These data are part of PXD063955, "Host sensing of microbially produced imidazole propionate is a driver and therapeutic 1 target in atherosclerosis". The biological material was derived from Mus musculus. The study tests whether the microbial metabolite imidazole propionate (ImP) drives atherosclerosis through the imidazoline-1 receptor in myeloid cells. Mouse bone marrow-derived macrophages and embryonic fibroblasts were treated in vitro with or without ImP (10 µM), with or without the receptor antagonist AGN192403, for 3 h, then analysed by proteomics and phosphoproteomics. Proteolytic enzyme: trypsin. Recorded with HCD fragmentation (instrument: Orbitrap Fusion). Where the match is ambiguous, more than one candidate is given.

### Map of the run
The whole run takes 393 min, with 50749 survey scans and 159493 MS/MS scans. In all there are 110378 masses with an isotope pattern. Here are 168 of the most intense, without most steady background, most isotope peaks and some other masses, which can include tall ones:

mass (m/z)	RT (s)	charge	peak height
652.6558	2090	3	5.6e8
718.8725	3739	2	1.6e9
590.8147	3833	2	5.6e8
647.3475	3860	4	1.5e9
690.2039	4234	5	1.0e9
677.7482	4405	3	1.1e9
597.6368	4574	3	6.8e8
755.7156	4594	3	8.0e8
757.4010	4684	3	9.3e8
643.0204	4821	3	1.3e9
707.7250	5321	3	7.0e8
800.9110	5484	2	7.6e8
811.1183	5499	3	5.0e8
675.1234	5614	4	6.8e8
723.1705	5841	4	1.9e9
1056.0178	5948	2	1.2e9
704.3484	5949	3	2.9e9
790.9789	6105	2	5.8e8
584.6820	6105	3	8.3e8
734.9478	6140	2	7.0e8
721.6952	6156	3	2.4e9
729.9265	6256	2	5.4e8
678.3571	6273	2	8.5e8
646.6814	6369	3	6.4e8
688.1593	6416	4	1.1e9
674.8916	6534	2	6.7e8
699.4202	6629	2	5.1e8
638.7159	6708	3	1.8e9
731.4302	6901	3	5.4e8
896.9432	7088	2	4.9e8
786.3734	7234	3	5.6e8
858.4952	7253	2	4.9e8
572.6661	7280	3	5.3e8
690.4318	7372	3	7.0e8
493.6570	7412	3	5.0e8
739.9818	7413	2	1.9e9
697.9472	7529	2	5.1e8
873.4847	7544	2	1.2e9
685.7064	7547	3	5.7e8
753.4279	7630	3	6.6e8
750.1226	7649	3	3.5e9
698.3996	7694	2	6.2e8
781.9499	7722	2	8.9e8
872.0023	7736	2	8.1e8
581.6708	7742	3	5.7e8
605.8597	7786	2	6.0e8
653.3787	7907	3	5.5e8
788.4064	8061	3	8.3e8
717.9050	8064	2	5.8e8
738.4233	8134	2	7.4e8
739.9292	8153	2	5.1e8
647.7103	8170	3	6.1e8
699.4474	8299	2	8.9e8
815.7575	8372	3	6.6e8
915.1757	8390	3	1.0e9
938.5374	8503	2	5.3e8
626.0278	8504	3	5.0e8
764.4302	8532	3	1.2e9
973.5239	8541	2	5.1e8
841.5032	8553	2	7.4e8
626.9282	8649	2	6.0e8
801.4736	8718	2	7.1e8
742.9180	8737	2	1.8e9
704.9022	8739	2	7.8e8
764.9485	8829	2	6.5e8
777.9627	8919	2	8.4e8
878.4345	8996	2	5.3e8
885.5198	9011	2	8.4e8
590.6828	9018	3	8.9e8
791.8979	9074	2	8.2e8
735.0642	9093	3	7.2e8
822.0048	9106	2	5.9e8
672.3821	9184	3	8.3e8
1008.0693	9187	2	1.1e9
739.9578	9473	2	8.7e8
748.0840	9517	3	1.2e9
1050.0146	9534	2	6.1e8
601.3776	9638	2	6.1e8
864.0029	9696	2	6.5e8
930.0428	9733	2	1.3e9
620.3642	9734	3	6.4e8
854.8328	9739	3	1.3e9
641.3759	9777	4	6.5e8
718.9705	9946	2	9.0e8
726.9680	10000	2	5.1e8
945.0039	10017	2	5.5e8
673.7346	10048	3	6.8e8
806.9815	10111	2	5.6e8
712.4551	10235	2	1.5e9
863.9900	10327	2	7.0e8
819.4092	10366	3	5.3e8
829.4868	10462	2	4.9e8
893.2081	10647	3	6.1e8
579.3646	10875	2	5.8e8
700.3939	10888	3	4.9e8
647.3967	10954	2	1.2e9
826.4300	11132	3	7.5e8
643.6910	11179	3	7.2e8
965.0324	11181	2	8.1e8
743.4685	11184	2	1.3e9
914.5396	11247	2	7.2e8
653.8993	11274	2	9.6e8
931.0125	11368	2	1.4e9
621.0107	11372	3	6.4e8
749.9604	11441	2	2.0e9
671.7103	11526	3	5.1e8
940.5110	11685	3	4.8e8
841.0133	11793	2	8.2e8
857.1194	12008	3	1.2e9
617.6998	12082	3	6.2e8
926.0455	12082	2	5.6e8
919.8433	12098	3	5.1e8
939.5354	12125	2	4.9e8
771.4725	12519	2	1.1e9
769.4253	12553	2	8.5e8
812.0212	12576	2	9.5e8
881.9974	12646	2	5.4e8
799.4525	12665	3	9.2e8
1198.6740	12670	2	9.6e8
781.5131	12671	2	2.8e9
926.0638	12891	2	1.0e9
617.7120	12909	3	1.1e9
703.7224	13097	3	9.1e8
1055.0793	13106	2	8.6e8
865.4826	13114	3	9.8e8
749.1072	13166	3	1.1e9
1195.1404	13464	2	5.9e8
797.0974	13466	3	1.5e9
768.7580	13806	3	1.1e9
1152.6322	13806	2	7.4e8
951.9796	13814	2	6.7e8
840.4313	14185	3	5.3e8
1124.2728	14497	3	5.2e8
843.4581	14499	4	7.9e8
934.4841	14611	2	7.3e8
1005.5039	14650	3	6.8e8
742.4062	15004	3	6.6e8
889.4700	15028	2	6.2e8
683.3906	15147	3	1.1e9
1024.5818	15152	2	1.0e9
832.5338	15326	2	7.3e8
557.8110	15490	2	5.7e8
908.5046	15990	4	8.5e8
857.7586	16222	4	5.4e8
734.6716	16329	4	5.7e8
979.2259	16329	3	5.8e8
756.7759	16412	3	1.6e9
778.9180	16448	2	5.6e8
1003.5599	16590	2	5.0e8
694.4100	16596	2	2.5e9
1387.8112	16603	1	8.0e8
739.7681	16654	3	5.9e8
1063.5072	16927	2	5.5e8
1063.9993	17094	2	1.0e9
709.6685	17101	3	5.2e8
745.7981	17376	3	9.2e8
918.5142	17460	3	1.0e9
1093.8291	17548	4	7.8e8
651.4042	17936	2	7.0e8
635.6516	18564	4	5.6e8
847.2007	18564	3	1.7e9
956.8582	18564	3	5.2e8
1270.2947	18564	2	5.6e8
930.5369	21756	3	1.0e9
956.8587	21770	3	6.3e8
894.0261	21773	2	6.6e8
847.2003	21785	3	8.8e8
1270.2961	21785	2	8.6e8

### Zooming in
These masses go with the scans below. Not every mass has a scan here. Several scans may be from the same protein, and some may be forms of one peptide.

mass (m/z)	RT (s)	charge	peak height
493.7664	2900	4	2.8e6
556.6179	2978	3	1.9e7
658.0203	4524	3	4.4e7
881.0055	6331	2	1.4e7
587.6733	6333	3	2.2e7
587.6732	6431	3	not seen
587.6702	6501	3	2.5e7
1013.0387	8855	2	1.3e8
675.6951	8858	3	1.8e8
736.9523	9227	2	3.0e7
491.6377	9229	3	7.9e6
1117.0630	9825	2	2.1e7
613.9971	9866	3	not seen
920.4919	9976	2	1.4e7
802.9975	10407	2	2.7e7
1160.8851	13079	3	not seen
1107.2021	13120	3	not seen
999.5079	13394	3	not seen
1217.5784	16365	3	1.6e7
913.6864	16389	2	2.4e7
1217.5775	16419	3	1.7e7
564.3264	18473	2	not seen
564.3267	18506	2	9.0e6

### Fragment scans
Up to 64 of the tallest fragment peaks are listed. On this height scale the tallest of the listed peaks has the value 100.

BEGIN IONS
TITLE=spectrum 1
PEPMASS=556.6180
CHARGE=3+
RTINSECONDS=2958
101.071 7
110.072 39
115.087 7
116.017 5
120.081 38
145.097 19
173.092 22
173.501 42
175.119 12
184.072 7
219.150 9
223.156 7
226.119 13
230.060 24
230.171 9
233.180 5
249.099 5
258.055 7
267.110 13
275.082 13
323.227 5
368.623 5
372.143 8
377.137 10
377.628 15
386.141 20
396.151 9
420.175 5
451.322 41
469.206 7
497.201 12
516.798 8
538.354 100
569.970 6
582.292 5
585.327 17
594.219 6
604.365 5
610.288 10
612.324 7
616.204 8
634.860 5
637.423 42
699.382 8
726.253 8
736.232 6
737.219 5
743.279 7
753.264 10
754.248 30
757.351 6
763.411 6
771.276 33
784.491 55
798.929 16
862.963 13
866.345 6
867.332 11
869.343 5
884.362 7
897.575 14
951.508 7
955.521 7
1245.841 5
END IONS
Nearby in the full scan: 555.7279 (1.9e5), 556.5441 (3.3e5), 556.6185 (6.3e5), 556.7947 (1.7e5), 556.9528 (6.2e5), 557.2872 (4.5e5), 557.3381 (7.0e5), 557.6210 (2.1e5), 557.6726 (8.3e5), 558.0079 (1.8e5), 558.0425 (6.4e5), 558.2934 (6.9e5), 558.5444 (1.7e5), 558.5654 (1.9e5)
Possible identities:
- C(+57.02)NTEEHIFVSK(+304.21), 99%
Fragment annotation: [(538.354, "y2"), (784.491, "y4"), (637.423, "y3"), (451.322, "y1"), (110.072, "immonium H"), (120.081, "immonium F"), (771.276, "b6"), (754.248, "b6-NH3"), (386.141, "b6²⁺"), (377.628, "b6-NH3²⁺"), (897.575, "y5"), (275.082, "b2"), (267.110, "int EH"), (497.201, "int TEEH"), (867.332, "b7-NH3"), (377.137, "b6-H2O²⁺"), (753.264, "b6-H2O"), (396.151, "int EEH"), (616.204, "b5-H2O"), (743.279, "a6"), (884.362, "b7"), (258.055, "b2-NH3"), (866.345, "b7-H2O"), (249.099, "int EH-H2O")]

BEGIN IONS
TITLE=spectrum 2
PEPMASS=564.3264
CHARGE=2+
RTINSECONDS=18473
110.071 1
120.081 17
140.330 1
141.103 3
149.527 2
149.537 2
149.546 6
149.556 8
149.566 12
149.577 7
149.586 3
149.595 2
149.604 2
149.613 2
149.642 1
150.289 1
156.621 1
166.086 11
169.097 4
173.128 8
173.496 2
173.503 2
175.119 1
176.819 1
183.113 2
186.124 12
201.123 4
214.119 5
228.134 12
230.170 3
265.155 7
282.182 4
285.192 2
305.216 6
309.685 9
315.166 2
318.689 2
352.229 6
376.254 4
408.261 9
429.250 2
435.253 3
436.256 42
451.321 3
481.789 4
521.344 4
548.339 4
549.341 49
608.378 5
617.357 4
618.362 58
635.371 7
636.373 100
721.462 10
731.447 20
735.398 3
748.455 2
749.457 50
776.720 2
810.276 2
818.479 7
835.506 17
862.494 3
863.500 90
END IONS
Possible identities:
- (+304.21)-MLSLNVF, 98%
Fragment annotation: [(636.373, "b3"), (863.500, "b5"), (618.362, "b3-H2O"), (749.457, "b4"), (549.341, "b2"), (436.256, "b1"), (731.447, "b4-H2O"), (835.506, "a5"), (120.081, "immonium F"), (186.124, "int NV-CO"), (228.134, "int LN"), (166.086, "y1"), (721.462, "a4"), (408.261, "a1"), (173.128, "int LS-CO"), (265.155, "y2"), (305.216, "cleaved tag"), (608.378, "a3"), (214.119, "int NV"), (521.344, "a2"), (201.123, "int LS"), (315.166, "int SLN"), (183.113, "int LS-H2O")]

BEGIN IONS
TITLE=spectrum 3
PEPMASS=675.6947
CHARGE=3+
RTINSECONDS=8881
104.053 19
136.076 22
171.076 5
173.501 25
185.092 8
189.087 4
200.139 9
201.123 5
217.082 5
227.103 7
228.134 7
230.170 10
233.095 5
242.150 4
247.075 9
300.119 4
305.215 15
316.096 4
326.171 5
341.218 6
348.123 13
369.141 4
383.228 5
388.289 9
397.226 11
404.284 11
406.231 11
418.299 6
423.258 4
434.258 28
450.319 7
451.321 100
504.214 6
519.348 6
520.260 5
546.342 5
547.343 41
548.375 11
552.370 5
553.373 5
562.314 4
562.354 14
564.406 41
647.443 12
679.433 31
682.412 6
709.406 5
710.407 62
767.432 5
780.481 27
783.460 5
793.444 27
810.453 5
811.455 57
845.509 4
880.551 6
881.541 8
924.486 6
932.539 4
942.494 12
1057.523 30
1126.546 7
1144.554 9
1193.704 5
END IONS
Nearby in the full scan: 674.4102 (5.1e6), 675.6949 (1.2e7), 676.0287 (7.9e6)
Possible identities:
- (+304.21)-EIYTMDSTTDIK(+304.21), 99%
Fragment annotation: [(451.321, "y1"), (710.407, "b3"), (811.455, "b4"), (547.343, "b2"), (564.406, "y2"), (679.433, "y3"), (1057.523, "b6"), (434.258, "b1"), (793.444, "b4-H2O"), (780.481, "y4"), (136.076, "immonium Y"), (104.053, "immonium M"), (305.215, "cleaved tag"), (348.123, "int TMD"), (942.494, "b5"), (247.075, "int MD"), (1144.554, "b7"), (1126.546, "b7-H2O"), (924.486, "b5-H2O"), (682.412, "a3"), (519.348, "a2"), (171.076, "int ST-H2O"), (233.095, "int TM"), (217.082, "int TD"), (783.460, "a4"), (189.087, "int ST")]

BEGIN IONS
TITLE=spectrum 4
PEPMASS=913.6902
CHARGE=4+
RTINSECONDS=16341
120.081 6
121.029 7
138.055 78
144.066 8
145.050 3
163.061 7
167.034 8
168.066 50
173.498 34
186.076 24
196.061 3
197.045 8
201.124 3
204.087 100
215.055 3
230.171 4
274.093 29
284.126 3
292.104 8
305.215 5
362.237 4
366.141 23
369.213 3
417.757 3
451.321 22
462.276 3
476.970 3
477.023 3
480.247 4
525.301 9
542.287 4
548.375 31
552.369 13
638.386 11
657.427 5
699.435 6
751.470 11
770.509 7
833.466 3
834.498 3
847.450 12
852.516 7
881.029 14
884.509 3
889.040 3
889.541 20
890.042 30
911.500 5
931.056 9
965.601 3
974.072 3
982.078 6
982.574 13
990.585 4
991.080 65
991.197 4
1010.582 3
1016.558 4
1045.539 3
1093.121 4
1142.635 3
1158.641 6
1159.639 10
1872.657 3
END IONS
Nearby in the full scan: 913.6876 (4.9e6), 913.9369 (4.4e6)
Possible identities:
- (+304.21)-GYLLTLN(+1872.65)FTK(+304.21) with an M+1 precursor, 90%
Fragment annotation: [(204.087, "HexNAc oxonium"), (138.055, "HexNAc fragment oxonium"), (991.080, "Y1²⁺"), (168.066, "HexNAc-2H2O oxonium"), (890.042, "Y0²⁺+i"), (274.093, "NeuAc-H2O oxonium"), (186.076, "HexNAc-H2O oxonium"), (366.141, "HexHexNAc oxonium"), (451.321, "y1"), (889.541, "Y0²⁺"), (552.369, "y2"), (751.470, "b4"), (638.386, "b3"), (525.301, "b2"), (292.104, "NeuAc oxonium"), (144.066, "HexNAc fragment oxonium"), (852.516, "b5"), (699.435, "y3"), (120.081, "immonium F"), (305.215, "cleaved tag"), (362.237, "b1"), (965.601, "b6"), (1010.582, "y6-NH3")]

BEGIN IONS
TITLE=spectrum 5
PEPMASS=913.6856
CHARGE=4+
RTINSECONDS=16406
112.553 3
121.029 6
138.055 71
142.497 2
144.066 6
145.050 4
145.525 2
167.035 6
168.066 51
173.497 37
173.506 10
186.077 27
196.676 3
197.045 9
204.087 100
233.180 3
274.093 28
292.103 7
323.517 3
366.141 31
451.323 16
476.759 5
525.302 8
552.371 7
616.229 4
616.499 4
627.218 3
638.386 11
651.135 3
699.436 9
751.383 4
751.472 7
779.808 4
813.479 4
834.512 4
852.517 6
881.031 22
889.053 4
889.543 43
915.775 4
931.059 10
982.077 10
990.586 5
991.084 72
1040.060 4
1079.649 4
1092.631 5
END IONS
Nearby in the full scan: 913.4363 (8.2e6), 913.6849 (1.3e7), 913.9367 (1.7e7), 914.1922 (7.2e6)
Possible identities:
- (+304.21)-GYLLTLN(+1872.65)FTK(+304.21) with an M+1 precursor, 90%
Fragment annotation: [(204.087, "HexNAc oxonium"), (991.084, "Y1²⁺"), (138.055, "HexNAc fragment oxonium"), (168.066, "HexNAc-2H2O oxonium"), (889.543, "Y0²⁺"), (366.141, "HexHexNAc oxonium"), (274.093, "NeuAc-H2O oxonium"), (186.077, "HexNAc-H2O oxonium"), (451.323, "y1"), (638.386, "b3"), (699.436, "y3"), (525.302, "b2"), (292.103, "NeuAc oxonium"), (751.472, "b4"), (552.371, "y2"), (852.517, "b5"), (144.066, "HexNAc fragment oxonium"), (1092.631, "Y2²⁺"), (834.512, "b5-H2O"), (813.479, "y4"), (1079.649, "b7")]

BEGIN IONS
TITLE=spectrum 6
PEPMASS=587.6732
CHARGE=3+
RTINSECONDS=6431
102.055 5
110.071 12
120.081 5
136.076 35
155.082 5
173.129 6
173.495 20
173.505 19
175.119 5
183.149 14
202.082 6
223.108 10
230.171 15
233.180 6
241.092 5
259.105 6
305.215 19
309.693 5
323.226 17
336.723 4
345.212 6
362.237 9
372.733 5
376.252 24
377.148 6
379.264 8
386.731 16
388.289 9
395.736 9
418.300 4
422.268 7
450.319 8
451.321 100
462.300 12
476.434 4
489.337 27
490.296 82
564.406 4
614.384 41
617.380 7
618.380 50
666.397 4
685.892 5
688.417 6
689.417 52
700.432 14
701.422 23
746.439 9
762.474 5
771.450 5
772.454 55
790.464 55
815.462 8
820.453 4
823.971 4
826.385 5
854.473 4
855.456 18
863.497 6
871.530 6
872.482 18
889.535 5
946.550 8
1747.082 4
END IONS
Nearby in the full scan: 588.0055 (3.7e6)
Possible identities:
- (+304.21)-ALQ(+0.98)ATVGNSYK(+304.21), 99%
Fragment annotation: [(451.321, "y1"), (772.454, "b5-H2O"), (790.464, "b5"), (689.417, "b4"), (618.380, "b3"), (614.384, "y2"), (136.076, "immonium Y"), (489.337, "b2"), (376.252, "b1"), (701.422, "y3"), (305.215, "cleaved tag"), (872.482, "y5"), (855.456, "y5-NH3"), (815.462, "y4"), (946.550, "b7"), (202.082, "int NS"), (259.105, "int GNS"), (871.530, "b6-H2O"), (889.535, "b6"), (241.092, "int GNS-H2O"), (762.474, "a5"), (854.473, "y5-H2O")]

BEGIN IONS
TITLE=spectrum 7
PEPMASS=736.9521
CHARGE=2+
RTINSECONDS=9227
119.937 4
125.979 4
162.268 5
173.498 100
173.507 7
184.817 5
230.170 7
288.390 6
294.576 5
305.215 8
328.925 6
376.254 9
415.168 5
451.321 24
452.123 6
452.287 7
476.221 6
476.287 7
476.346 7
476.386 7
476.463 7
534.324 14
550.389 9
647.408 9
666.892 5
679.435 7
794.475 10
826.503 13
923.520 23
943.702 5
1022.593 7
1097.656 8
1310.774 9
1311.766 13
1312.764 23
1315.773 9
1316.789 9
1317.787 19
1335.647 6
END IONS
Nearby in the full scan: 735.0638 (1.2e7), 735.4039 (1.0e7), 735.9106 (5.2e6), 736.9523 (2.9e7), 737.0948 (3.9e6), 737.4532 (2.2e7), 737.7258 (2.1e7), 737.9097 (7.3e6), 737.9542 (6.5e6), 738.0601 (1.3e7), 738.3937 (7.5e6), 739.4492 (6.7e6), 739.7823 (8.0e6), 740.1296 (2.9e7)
Possible identities:
- (+304.21)-ASALFEVK(+304.21), 99%
Fragment annotation: [(451.321, "y1"), (923.520, "b6"), (534.324, "b3"), (826.503, "y4"), (794.475, "b5"), (376.254, "b1"), (647.408, "b4"), (550.389, "y2"), (305.215, "cleaved tag"), (1097.656, "y7"), (1022.593, "b7"), (679.435, "y3")]

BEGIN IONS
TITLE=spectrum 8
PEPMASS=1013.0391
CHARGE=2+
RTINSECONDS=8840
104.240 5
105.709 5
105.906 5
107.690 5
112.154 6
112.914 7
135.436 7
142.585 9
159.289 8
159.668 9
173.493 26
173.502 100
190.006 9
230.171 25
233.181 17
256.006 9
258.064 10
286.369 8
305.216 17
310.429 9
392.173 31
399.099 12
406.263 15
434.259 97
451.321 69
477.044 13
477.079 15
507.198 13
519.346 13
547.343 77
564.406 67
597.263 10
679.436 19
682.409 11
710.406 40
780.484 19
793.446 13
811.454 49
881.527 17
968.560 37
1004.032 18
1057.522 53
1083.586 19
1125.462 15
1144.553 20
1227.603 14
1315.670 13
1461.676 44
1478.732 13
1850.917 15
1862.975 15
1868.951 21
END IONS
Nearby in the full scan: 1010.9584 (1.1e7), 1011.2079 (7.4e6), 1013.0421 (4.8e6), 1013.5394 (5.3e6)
The same neutral mass as scan 3, in a different charge state. Recurring here: scan 3's b3, b4, b6, b7, y1, y2, y3 and y4.
Possible identities:
- (+304.21)-EIYTMDSTTDIK(+304.21), 99%
Fragment annotation: [(434.259, "b1"), (547.343, "b2"), (451.321, "y1"), (564.406, "y2"), (1057.522, "b6"), (811.454, "b4"), (1461.676, "b10"), (710.406, "b3"), (968.560, "y6"), (1144.553, "b7"), (679.436, "y3"), (780.484, "y4"), (1083.586, "y7"), (1004.032, "prec-H2O²⁺"), (305.216, "cleaved tag"), (881.527, "y5"), (406.263, "a1"), (1227.603, "b8-H2O"), (1478.732, "y10"), (1315.670, "y9"), (519.346, "a2"), (793.446, "b4-H2O"), (682.409, "a3")]

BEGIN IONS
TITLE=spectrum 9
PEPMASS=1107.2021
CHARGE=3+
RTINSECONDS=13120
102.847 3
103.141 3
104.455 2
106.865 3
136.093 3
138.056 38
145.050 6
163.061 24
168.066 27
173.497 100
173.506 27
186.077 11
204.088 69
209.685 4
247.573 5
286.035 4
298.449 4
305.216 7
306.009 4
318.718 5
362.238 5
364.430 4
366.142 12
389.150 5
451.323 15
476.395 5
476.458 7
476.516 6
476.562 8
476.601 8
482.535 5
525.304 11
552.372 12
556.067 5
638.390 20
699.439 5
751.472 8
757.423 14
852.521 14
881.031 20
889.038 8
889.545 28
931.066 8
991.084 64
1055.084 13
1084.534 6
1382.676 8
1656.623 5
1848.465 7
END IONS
Possible identities:
- (+304.21)-GYLLTLN(+1540.53)FTK(+304.21) with an M+1 precursor, 90%
Fragment annotation: [(204.088, "HexNAc oxonium"), (991.084, "Y1²⁺"), (138.056, "HexNAc fragment oxonium"), (889.545, "Y0²⁺"), (168.066, "HexNAc-2H2O oxonium"), (638.390, "b3"), (451.323, "y1"), (852.521, "b5"), (552.372, "y2"), (366.142, "HexHexNAc oxonium"), (525.304, "b2"), (186.077, "HexNAc-H2O oxonium"), (751.472, "b4"), (305.216, "cleaved tag"), (362.238, "b1"), (699.439, "y3")]

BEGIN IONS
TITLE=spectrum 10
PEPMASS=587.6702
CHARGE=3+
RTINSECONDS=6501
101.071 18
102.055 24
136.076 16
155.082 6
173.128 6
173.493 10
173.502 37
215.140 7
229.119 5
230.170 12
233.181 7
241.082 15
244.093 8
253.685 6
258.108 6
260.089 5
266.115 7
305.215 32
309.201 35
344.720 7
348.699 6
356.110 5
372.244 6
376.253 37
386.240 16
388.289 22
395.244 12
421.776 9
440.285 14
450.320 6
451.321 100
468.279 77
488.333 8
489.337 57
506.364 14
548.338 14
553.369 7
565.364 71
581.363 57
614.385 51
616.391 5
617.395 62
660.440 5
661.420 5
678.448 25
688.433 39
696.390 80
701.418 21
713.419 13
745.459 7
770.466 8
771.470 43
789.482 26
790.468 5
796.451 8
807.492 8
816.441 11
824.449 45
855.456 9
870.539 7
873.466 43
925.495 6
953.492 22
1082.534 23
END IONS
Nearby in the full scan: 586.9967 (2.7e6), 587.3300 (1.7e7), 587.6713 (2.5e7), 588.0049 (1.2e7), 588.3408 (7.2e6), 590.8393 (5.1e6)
Same precursor as scan 6. A modification may sit on another residue here, which would move the fragments between the two sites. Recurring here: that scan's b1, b2, y1, y2 and y3.
Possible identities:
- (+304.21)-ALQATVGN(+0.98)SYK(+304.21), 99%
Fragment annotation: [(451.321, "y1"), (617.395, "b3"), (489.337, "b2"), (614.385, "y2"), (873.466, "y5"), (771.470, "b5-H2O"), (688.433, "b4"), (376.253, "b1"), (305.215, "cleaved tag"), (789.482, "b5"), (701.418, "y3"), (101.071, "immonium Q"), (136.076, "immonium Y"), (816.441, "y4"), (855.456, "y5-H2O"), (870.539, "b6-H2O"), (260.089, "int GN(+0.98)S"), (660.440, "a4")]

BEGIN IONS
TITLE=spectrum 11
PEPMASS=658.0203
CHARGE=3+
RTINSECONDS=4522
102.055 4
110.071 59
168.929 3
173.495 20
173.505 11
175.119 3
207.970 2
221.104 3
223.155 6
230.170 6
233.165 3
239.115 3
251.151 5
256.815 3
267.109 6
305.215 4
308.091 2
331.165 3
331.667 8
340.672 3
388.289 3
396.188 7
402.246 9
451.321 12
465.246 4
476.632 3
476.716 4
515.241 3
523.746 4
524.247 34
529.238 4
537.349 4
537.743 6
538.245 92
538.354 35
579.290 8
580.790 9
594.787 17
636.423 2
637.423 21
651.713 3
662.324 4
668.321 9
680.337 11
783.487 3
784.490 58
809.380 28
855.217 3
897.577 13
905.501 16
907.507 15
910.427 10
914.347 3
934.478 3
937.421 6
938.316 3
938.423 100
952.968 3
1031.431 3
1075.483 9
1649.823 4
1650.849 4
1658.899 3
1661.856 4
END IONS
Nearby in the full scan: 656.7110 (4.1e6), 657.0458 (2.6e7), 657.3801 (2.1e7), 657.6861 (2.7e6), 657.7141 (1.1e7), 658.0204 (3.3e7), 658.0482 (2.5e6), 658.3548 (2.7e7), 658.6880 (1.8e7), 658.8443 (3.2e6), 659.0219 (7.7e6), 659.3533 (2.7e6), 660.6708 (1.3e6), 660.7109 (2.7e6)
Relative to scan 1, this peptide measures about 304.21 Da heavier. Recurring here: that scan's y1, y2, y3, y4 and y5. Moved by the same mass, divided by the ion's charge: that scan's b2 to 579.290, b6 to 1075.483, b6²⁺ to 538.245.
Possible identities:
- (+304.21)-C(+57.02)NTEEHIFVSK(+304.21), 99%
Fragment annotation: [(938.423, "b5"), (538.245, "b6²⁺"), (110.071, "immonium H"), (784.490, "y4"), (538.354, "y2"), (809.380, "b4"), (637.423, "y3"), (594.787, "b7²⁺"), (897.577, "y5"), (451.321, "y1"), (680.337, "b3"), (910.427, "a5"), (668.321, "b8²⁺"), (1075.483, "b6"), (579.290, "b2"), (267.109, "int EH"), (223.155, "int HI-CO"), (251.151, "int HI"), (465.246, "b1"), (305.215, "cleaved tag"), (529.238, "b6-H2O²⁺"), (102.055, "immonium E"), (662.324, "b3-H2O"), (239.115, "int EH-CO")]

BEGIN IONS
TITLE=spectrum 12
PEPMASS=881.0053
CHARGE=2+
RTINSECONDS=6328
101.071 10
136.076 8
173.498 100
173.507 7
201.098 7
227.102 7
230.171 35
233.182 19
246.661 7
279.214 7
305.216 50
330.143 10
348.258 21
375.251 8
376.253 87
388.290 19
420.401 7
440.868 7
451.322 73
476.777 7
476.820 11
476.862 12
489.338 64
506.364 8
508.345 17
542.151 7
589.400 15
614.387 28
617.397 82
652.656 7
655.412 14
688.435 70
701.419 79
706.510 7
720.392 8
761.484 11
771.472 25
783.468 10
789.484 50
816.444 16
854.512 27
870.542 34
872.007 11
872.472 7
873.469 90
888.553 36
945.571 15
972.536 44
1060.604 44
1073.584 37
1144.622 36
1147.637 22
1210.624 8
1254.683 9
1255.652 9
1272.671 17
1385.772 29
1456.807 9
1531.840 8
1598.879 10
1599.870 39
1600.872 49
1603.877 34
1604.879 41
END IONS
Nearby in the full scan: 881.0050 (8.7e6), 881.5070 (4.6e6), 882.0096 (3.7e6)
The same neutral mass as scan 6, in a different charge state, but 2 min earlier. A modification may sit on another residue here, which would move the fragments between the two sites. Shared peaks include scan 6's b1, b2, y1, y2 and y3.
Possible identities:
- (+304.21)-ALQATVGN(+0.98)SYK(+304.21), 99%
Fragment annotation: [(873.469, "y5"), (376.253, "b1"), (617.397, "b3"), (701.419, "y3"), (451.322, "y1"), (688.435, "b4"), (489.338, "b2"), (789.484, "b5"), (305.216, "cleaved tag"), (1060.604, "b8"), (972.536, "y6"), (1073.584, "y7"), (1144.622, "y8"), (888.553, "b6"), (870.542, "b6-H2O"), (1385.772, "y10"), (614.387, "y2"), (771.472, "b5-H2O"), (1147.637, "b9"), (348.258, "a1"), (1272.671, "y9"), (816.444, "y4"), (945.571, "b7"), (589.400, "a3"), (872.007, "prec-H2O²⁺"), (761.484, "a5"), (101.071, "immonium Q"), (1255.652, "y9-NH3"), (1254.683, "y9-H2O"), (136.076, "immonium Y")]

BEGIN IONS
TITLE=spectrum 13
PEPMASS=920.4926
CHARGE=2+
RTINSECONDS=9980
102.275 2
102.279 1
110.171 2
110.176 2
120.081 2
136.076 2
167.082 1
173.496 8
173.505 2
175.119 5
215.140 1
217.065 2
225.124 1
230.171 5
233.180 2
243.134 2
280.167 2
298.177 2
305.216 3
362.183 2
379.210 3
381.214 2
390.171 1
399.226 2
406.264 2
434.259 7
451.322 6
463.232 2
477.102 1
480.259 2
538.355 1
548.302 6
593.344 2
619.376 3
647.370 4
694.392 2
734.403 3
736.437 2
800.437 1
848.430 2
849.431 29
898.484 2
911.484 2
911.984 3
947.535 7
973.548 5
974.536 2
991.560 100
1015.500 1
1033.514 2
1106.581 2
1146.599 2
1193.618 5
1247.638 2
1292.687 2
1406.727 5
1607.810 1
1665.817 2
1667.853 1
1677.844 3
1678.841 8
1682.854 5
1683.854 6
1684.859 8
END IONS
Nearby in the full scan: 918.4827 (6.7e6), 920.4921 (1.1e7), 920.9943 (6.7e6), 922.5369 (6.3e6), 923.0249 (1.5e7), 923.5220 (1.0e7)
Possible identities:
- (+304.21)-ENVSDPSLTITFGR, 99%
Fragment annotation: [(991.560, "y9"), (849.431, "b5"), (434.259, "b1"), (548.302, "b2"), (175.119, "y1"), (1193.618, "y11"), (973.548, "y9-H2O"), (1406.727, "y13"), (647.370, "b3"), (619.376, "a3"), (734.403, "b4"), (305.216, "cleaved tag"), (911.984, "prec-NH3²⁺"), (379.210, "y3"), (406.264, "a1"), (974.536, "y9-NH3"), (694.392, "y6"), (480.259, "y4"), (911.484, "prec-H2O²⁺"), (593.344, "y5"), (362.183, "y3-NH3"), (298.177, "int PSL"), (1247.638, "b9"), (1292.687, "y12"), (280.167, "int PSL-H2O"), (1106.581, "y10"), (120.081, "immonium F"), (1033.514, "b7"), (1146.599, "b8"), (463.232, "y4-NH3"), (399.226, "int PSLT"), (1015.500, "b7-H2O"), (215.140, "int LT")]

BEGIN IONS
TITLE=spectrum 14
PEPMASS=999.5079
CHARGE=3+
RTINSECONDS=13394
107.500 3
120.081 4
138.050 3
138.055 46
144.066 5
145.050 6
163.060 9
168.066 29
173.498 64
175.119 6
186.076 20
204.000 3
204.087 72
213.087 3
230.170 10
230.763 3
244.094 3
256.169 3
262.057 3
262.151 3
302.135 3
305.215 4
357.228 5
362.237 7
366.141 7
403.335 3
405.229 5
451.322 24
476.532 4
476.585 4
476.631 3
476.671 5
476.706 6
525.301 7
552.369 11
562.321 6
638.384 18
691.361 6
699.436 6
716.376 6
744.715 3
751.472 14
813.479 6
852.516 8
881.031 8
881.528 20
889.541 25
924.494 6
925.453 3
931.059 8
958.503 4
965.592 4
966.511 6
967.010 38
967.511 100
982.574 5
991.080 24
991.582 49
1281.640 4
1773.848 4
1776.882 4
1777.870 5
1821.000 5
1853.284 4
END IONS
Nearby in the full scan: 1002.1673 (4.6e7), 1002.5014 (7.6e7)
Possible identities:
- (+304.21)-GYLLTLN(+1216.42)FTK(+304.21) with an M+2 precursor, 90%
Fragment annotation: [(204.087, "HexNAc oxonium"), (991.582, "Y1²⁺+i"), (138.055, "HexNAc fragment oxonium"), (168.066, "HexNAc-2H2O oxonium"), (889.541, "Y0²⁺"), (991.080, "Y1²⁺"), (451.322, "y1"), (186.076, "HexNAc-H2O oxonium"), (638.384, "b3"), (751.472, "b4"), (552.369, "y2"), (852.516, "b5"), (525.301, "b2"), (366.141, "HexHexNAc oxonium"), (362.237, "b1"), (813.479, "y4"), (699.436, "y3"), (144.066, "HexNAc fragment oxonium"), (965.592, "b6"), (305.215, "cleaved tag"), (120.081, "immonium F")]

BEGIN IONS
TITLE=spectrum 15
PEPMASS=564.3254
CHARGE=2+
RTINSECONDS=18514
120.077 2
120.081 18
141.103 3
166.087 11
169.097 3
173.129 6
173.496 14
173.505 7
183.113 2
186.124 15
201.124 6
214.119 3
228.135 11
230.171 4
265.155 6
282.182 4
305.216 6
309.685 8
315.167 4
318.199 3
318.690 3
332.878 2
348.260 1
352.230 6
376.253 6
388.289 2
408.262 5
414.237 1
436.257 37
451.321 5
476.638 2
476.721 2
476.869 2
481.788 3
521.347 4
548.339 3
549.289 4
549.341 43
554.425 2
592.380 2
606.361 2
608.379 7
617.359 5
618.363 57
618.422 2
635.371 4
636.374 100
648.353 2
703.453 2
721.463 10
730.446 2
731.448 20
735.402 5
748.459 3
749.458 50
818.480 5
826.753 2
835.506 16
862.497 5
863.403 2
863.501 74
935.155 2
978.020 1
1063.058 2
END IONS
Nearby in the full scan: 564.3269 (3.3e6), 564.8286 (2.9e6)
Same precursor as scan 2. The peaks in common include that scan's b1, b2, b3, b4, b5, y1 and y2.
Possible identities:
- (+304.21)-MLSLNVF, 99%
Fragment annotation: [(636.374, "b3"), (863.501, "b5"), (618.363, "b3-H2O"), (749.458, "b4"), (549.341, "b2"), (436.257, "b1"), (731.448, "b4-H2O"), (120.081, "immonium F"), (835.506, "a5"), (186.124, "int NV-CO"), (166.087, "y1"), (228.135, "int LN"), (721.463, "a4"), (608.379, "a3"), (201.124, "int LS"), (265.155, "y2"), (173.129, "int LS-CO"), (305.216, "cleaved tag"), (408.262, "a1"), (521.347, "a2"), (315.167, "int SLN"), (214.119, "int NV"), (183.113, "int LS-H2O"), (414.237, "int SLNV")]

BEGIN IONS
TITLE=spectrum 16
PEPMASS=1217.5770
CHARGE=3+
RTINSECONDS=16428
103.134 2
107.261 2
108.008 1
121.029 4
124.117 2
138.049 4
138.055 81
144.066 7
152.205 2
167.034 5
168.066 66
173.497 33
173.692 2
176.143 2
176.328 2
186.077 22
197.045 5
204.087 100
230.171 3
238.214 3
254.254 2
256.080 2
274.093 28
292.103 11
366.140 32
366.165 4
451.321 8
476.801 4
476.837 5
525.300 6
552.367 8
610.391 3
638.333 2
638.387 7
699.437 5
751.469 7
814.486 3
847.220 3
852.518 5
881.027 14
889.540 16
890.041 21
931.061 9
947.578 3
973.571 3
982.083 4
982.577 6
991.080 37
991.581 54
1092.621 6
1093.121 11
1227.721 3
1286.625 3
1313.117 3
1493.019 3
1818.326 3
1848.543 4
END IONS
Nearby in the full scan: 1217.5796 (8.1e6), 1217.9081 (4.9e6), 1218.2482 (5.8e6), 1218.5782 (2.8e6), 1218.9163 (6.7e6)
Possible identities:
- (+304.21)-GYLLTLN(+1872.65)FTK(+304.21), 90%
Fragment annotation: [(204.087, "HexNAc oxonium"), (138.055, "HexNAc fragment oxonium"), (168.066, "HexNAc-2H2O oxonium"), (991.581, "Y1²⁺+i"), (991.080, "Y1²⁺"), (366.140, "HexHexNAc oxonium"), (274.093, "NeuAc-H2O oxonium"), (186.077, "HexNAc-H2O oxonium"), (890.041, "Y0²⁺+i"), (889.540, "Y0²⁺"), (1093.121, "Y2²⁺+i"), (292.103, "NeuAc oxonium"), (451.321, "y1"), (552.367, "y2"), (638.387, "b3"), (144.066, "HexNAc fragment oxonium"), (751.469, "b4"), (1092.621, "Y2²⁺"), (525.300, "b2"), (699.437, "y3"), (852.518, "b5"), (610.391, "a3")]

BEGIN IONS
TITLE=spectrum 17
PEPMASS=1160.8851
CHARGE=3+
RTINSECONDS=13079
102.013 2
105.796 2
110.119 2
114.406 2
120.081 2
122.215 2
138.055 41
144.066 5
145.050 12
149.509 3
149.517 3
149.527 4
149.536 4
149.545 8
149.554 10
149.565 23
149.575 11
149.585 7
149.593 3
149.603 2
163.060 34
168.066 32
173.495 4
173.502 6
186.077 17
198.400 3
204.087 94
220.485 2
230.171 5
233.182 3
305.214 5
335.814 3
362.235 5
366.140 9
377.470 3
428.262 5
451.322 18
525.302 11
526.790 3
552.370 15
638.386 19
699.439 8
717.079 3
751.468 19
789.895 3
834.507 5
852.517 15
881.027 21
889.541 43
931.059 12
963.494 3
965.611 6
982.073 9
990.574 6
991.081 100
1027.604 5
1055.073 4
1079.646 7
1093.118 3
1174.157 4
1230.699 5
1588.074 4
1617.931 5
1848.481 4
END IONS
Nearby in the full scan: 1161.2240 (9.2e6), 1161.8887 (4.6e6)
Possible identities:
- (+304.21)-GYLLTLN(+1702.58)FTK(+304.21), 90%
Fragment annotation: [(991.081, "Y1²⁺"), (204.087, "HexNAc oxonium"), (889.541, "Y0²⁺"), (138.055, "HexNAc fragment oxonium"), (168.066, "HexNAc-2H2O oxonium"), (751.468, "b4"), (638.386, "b3"), (451.322, "y1"), (186.077, "HexNAc-H2O oxonium"), (852.517, "b5"), (552.370, "y2"), (525.302, "b2"), (366.140, "HexHexNAc oxonium"), (699.439, "y3"), (1079.646, "b7"), (965.611, "b6"), (144.066, "HexNAc fragment oxonium"), (362.235, "b1"), (834.507, "b5-H2O"), (305.214, "cleaved tag"), (120.081, "immonium F")]

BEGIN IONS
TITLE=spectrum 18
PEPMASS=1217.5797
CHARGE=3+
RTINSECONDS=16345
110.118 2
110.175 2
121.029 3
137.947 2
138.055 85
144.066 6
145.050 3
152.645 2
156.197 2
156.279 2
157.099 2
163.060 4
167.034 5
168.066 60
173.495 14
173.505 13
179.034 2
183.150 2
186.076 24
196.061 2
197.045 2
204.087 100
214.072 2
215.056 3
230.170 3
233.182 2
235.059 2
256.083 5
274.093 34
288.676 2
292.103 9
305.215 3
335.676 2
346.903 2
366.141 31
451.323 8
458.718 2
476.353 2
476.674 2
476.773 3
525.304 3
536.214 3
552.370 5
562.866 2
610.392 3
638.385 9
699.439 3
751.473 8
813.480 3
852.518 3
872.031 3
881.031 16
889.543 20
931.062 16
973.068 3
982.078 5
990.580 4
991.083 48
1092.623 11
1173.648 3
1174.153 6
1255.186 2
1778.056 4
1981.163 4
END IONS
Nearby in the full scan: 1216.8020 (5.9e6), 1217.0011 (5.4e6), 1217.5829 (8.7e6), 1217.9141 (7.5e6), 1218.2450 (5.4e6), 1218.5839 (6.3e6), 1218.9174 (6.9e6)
Possible identities:
- (+304.21)-GYLLTLN(+1872.65)FTK(+304.21), 90%
Fragment annotation: [(204.087, "HexNAc oxonium"), (138.055, "HexNAc fragment oxonium"), (168.066, "HexNAc-2H2O oxonium"), (991.083, "Y1²⁺"), (274.093, "NeuAc-H2O oxonium"), (366.141, "HexHexNAc oxonium"), (186.076, "HexNAc-H2O oxonium"), (889.543, "Y0²⁺"), (1092.623, "Y2²⁺"), (292.103, "NeuAc oxonium"), (638.385, "b3"), (751.473, "b4"), (451.323, "y1"), (144.066, "HexNAc fragment oxonium"), (1174.153, "Y3²⁺+i"), (552.370, "y2"), (1981.163, "Y1"), (1778.056, "Y0"), (813.480, "y4"), (1173.648, "Y3²⁺"), (699.439, "y3"), (305.215, "cleaved tag"), (525.304, "b2"), (610.392, "a3"), (852.518, "b5")]

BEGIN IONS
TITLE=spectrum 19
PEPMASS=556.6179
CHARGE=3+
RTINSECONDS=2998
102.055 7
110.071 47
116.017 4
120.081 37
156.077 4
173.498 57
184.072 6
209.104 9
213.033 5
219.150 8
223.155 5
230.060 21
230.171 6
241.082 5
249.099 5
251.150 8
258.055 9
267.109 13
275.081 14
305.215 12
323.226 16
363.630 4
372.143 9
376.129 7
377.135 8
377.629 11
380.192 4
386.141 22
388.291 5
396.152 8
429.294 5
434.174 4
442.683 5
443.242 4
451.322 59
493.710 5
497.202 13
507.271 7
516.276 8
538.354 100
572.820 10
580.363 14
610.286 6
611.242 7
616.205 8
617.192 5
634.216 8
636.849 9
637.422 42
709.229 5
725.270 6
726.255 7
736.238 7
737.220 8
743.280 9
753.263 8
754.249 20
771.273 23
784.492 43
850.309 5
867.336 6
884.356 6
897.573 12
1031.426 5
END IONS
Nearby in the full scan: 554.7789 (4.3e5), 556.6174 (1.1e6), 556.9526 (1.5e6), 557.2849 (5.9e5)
The same precursor as scan 1. Recurring here: scan 1's b6, b6²⁺, b7, y1, y2, y3, y4 and y5.
Possible identities:
- C(+57.02)NTEEHIFVSK(+304.21), 99%
Fragment annotation: [(538.354, "y2"), (451.322, "y1"), (110.071, "immonium H"), (784.492, "y4"), (637.422, "y3"), (120.081, "immonium F"), (771.273, "b6"), (386.141, "b6²⁺"), (754.249, "b6-NH3"), (275.081, "b2"), (267.109, "int EH"), (497.202, "int TEEH"), (897.573, "y5"), (305.215, "cleaved tag"), (377.629, "b6-NH3²⁺"), (258.055, "b2-NH3"), (743.280, "a6"), (753.263, "b6-H2O"), (251.150, "int HI"), (396.152, "int EEH"), (377.135, "b6-H2O²⁺"), (634.216, "b5"), (616.205, "b5-H2O"), (376.129, "b3"), (102.055, "immonium E"), (867.336, "b7-NH3"), (884.356, "b7"), (249.099, "int EH-H2O"), (1031.426, "b8"), (223.155, "int HI-CO"), (442.683, "b7²⁺"), (617.192, "b5-NH3"), (380.192, "int EHI"), (434.174, "b7-NH3²⁺")]

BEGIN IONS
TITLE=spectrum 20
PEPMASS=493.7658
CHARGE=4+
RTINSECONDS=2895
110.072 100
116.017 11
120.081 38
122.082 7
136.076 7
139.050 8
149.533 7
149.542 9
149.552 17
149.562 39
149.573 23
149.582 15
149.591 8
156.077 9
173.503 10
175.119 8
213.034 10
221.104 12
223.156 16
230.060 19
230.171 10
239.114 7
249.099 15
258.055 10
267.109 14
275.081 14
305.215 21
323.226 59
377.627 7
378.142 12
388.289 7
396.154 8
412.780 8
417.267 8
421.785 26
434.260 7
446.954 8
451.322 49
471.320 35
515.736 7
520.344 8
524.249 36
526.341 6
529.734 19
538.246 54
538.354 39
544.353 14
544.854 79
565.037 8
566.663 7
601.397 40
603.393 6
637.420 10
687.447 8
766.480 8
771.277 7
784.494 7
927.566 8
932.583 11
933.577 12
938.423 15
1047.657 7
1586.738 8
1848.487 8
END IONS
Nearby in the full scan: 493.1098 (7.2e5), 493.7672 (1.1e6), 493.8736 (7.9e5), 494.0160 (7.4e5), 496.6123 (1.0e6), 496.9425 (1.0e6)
The same neutral mass as scan 11, in a different charge state, but 27 min earlier. Shared peaks include that scan's b5, b6²⁺, y1, y2, y3 and y4.
Possible identities:
- (+304.21)-C(+57.02)NTEEHIFVSK(+304.21), 99%
Fragment annotation: [(110.072, "immonium H"), (538.246, "b6²⁺"), (451.322, "y1"), (538.354, "y2"), (120.081, "immonium F"), (305.215, "cleaved tag"), (529.734, "b6-NH3²⁺"), (938.423, "b5"), (378.142, "int EEH-H2O"), (637.420, "y3"), (396.154, "int EEH"), (766.480, "y4-H2O"), (520.344, "y2-H2O"), (784.494, "y4")]

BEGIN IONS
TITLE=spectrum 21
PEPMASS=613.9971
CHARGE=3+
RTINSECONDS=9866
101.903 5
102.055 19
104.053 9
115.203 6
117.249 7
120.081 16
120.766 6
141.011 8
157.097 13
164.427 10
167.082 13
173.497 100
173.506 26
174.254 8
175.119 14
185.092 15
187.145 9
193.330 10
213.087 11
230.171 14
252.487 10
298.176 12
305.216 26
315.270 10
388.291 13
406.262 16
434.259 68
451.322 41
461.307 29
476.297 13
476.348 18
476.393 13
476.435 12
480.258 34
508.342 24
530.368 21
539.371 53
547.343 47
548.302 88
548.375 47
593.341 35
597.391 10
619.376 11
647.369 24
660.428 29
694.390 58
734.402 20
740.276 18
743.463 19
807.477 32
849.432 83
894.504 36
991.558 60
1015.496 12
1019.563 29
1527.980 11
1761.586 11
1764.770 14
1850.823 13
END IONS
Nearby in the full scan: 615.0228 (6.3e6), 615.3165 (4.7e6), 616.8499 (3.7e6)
Same neutral mass as scan 13, at another charge, but 2 min earlier. Shared peaks include scan 13's b3, b4, b5, y1, y4, y5, y6 and y9.
Possible identities:
- (+304.21)-ENVSDPSLTITFGR, 99%
Fragment annotation: [(548.302, "b2"), (849.432, "b5"), (434.259, "b1"), (991.558, "y9"), (694.390, "y6"), (894.504, "y8"), (593.341, "y5"), (480.258, "y4"), (807.477, "y7"), (305.216, "cleaved tag"), (647.369, "b3"), (734.402, "b4"), (102.055, "immonium E"), (120.081, "immonium F"), (406.262, "a1"), (185.092, "int PS"), (175.119, "y1"), (167.082, "int PS-H2O"), (157.097, "int PS-CO"), (298.176, "int PSL"), (1015.496, "b7-H2O"), (619.376, "a3"), (213.087, "int DP")]

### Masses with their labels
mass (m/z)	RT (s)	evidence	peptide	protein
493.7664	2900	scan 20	(+304.21)-C(+57.02)NTEEHIFVSK(+304.21)	Lamp1
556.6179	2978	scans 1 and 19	C(+57.02)NTEEHIFVSK(+304.21)	Lamp1
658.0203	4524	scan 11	(+304.21)-C(+57.02)NTEEHIFVSK(+304.21)	Lamp1
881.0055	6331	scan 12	(+304.21)-ALQATVGN(+0.98)SYK(+304.21)	Lamp1
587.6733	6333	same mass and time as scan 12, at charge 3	(+304.21)-ALQATVGN(+0.98)SYK(+304.21)	Lamp1
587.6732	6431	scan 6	(+304.21)-ALQ(+0.98)ATVGNSYK(+304.21)	Lamp1
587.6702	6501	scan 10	(+304.21)-ALQATVGN(+0.98)SYK(+304.21)	Lamp1
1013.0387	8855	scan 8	(+304.21)-EIYTMDSTTDIK(+304.21)	Lamp1
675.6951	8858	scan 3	(+304.21)-EIYTMDSTTDIK(+304.21)	Lamp1
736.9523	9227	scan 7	(+304.21)-ASALFEVK(+304.21)	Lamp1
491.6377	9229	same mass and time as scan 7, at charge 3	(+304.21)-ASALFEVK(+304.21)	Lamp1
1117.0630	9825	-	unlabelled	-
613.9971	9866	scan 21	(+304.21)-ENVSDPSLTITFGR	Lamp1
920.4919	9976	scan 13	(+304.21)-ENVSDPSLTITFGR	Lamp1
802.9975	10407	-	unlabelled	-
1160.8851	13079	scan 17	(+304.21)-GYLLTLN(+1702.58)FTK(+304.21)	Lamp1
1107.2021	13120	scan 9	(+304.21)-GYLLTLN(+1540.53)FTK(+304.21) with an M+1 precursor	Lamp1
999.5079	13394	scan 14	(+304.21)-GYLLTLN(+1216.42)FTK(+304.21) with an M+2 precursor	Lamp1
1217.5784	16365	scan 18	(+304.21)-GYLLTLN(+1872.65)FTK(+304.21)	Lamp1
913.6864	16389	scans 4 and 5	(+304.21)-GYLLTLN(+1872.65)FTK(+304.21) with an M+1 precursor	Lamp1
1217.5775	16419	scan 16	(+304.21)-GYLLTLN(+1872.65)FTK(+304.21)	Lamp1
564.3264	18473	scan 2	(+304.21)-MLSLNVF	Lamp1
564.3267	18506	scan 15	(+304.21)-MLSLNVF	Lamp1

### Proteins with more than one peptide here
- Scans 1, 2, 3, 4, 5, 6, 7, 8, 9, 10, 11, 12, 13, 14, 15, 16, 17, 18, 19, 20 and 21: 7 peptides of Lysosome-associated membrane glycoprotein 1 (Lamp1, P11438). These scans cover residues 22-29, 77-100, 129-140 and 316-344 of its 406 residues.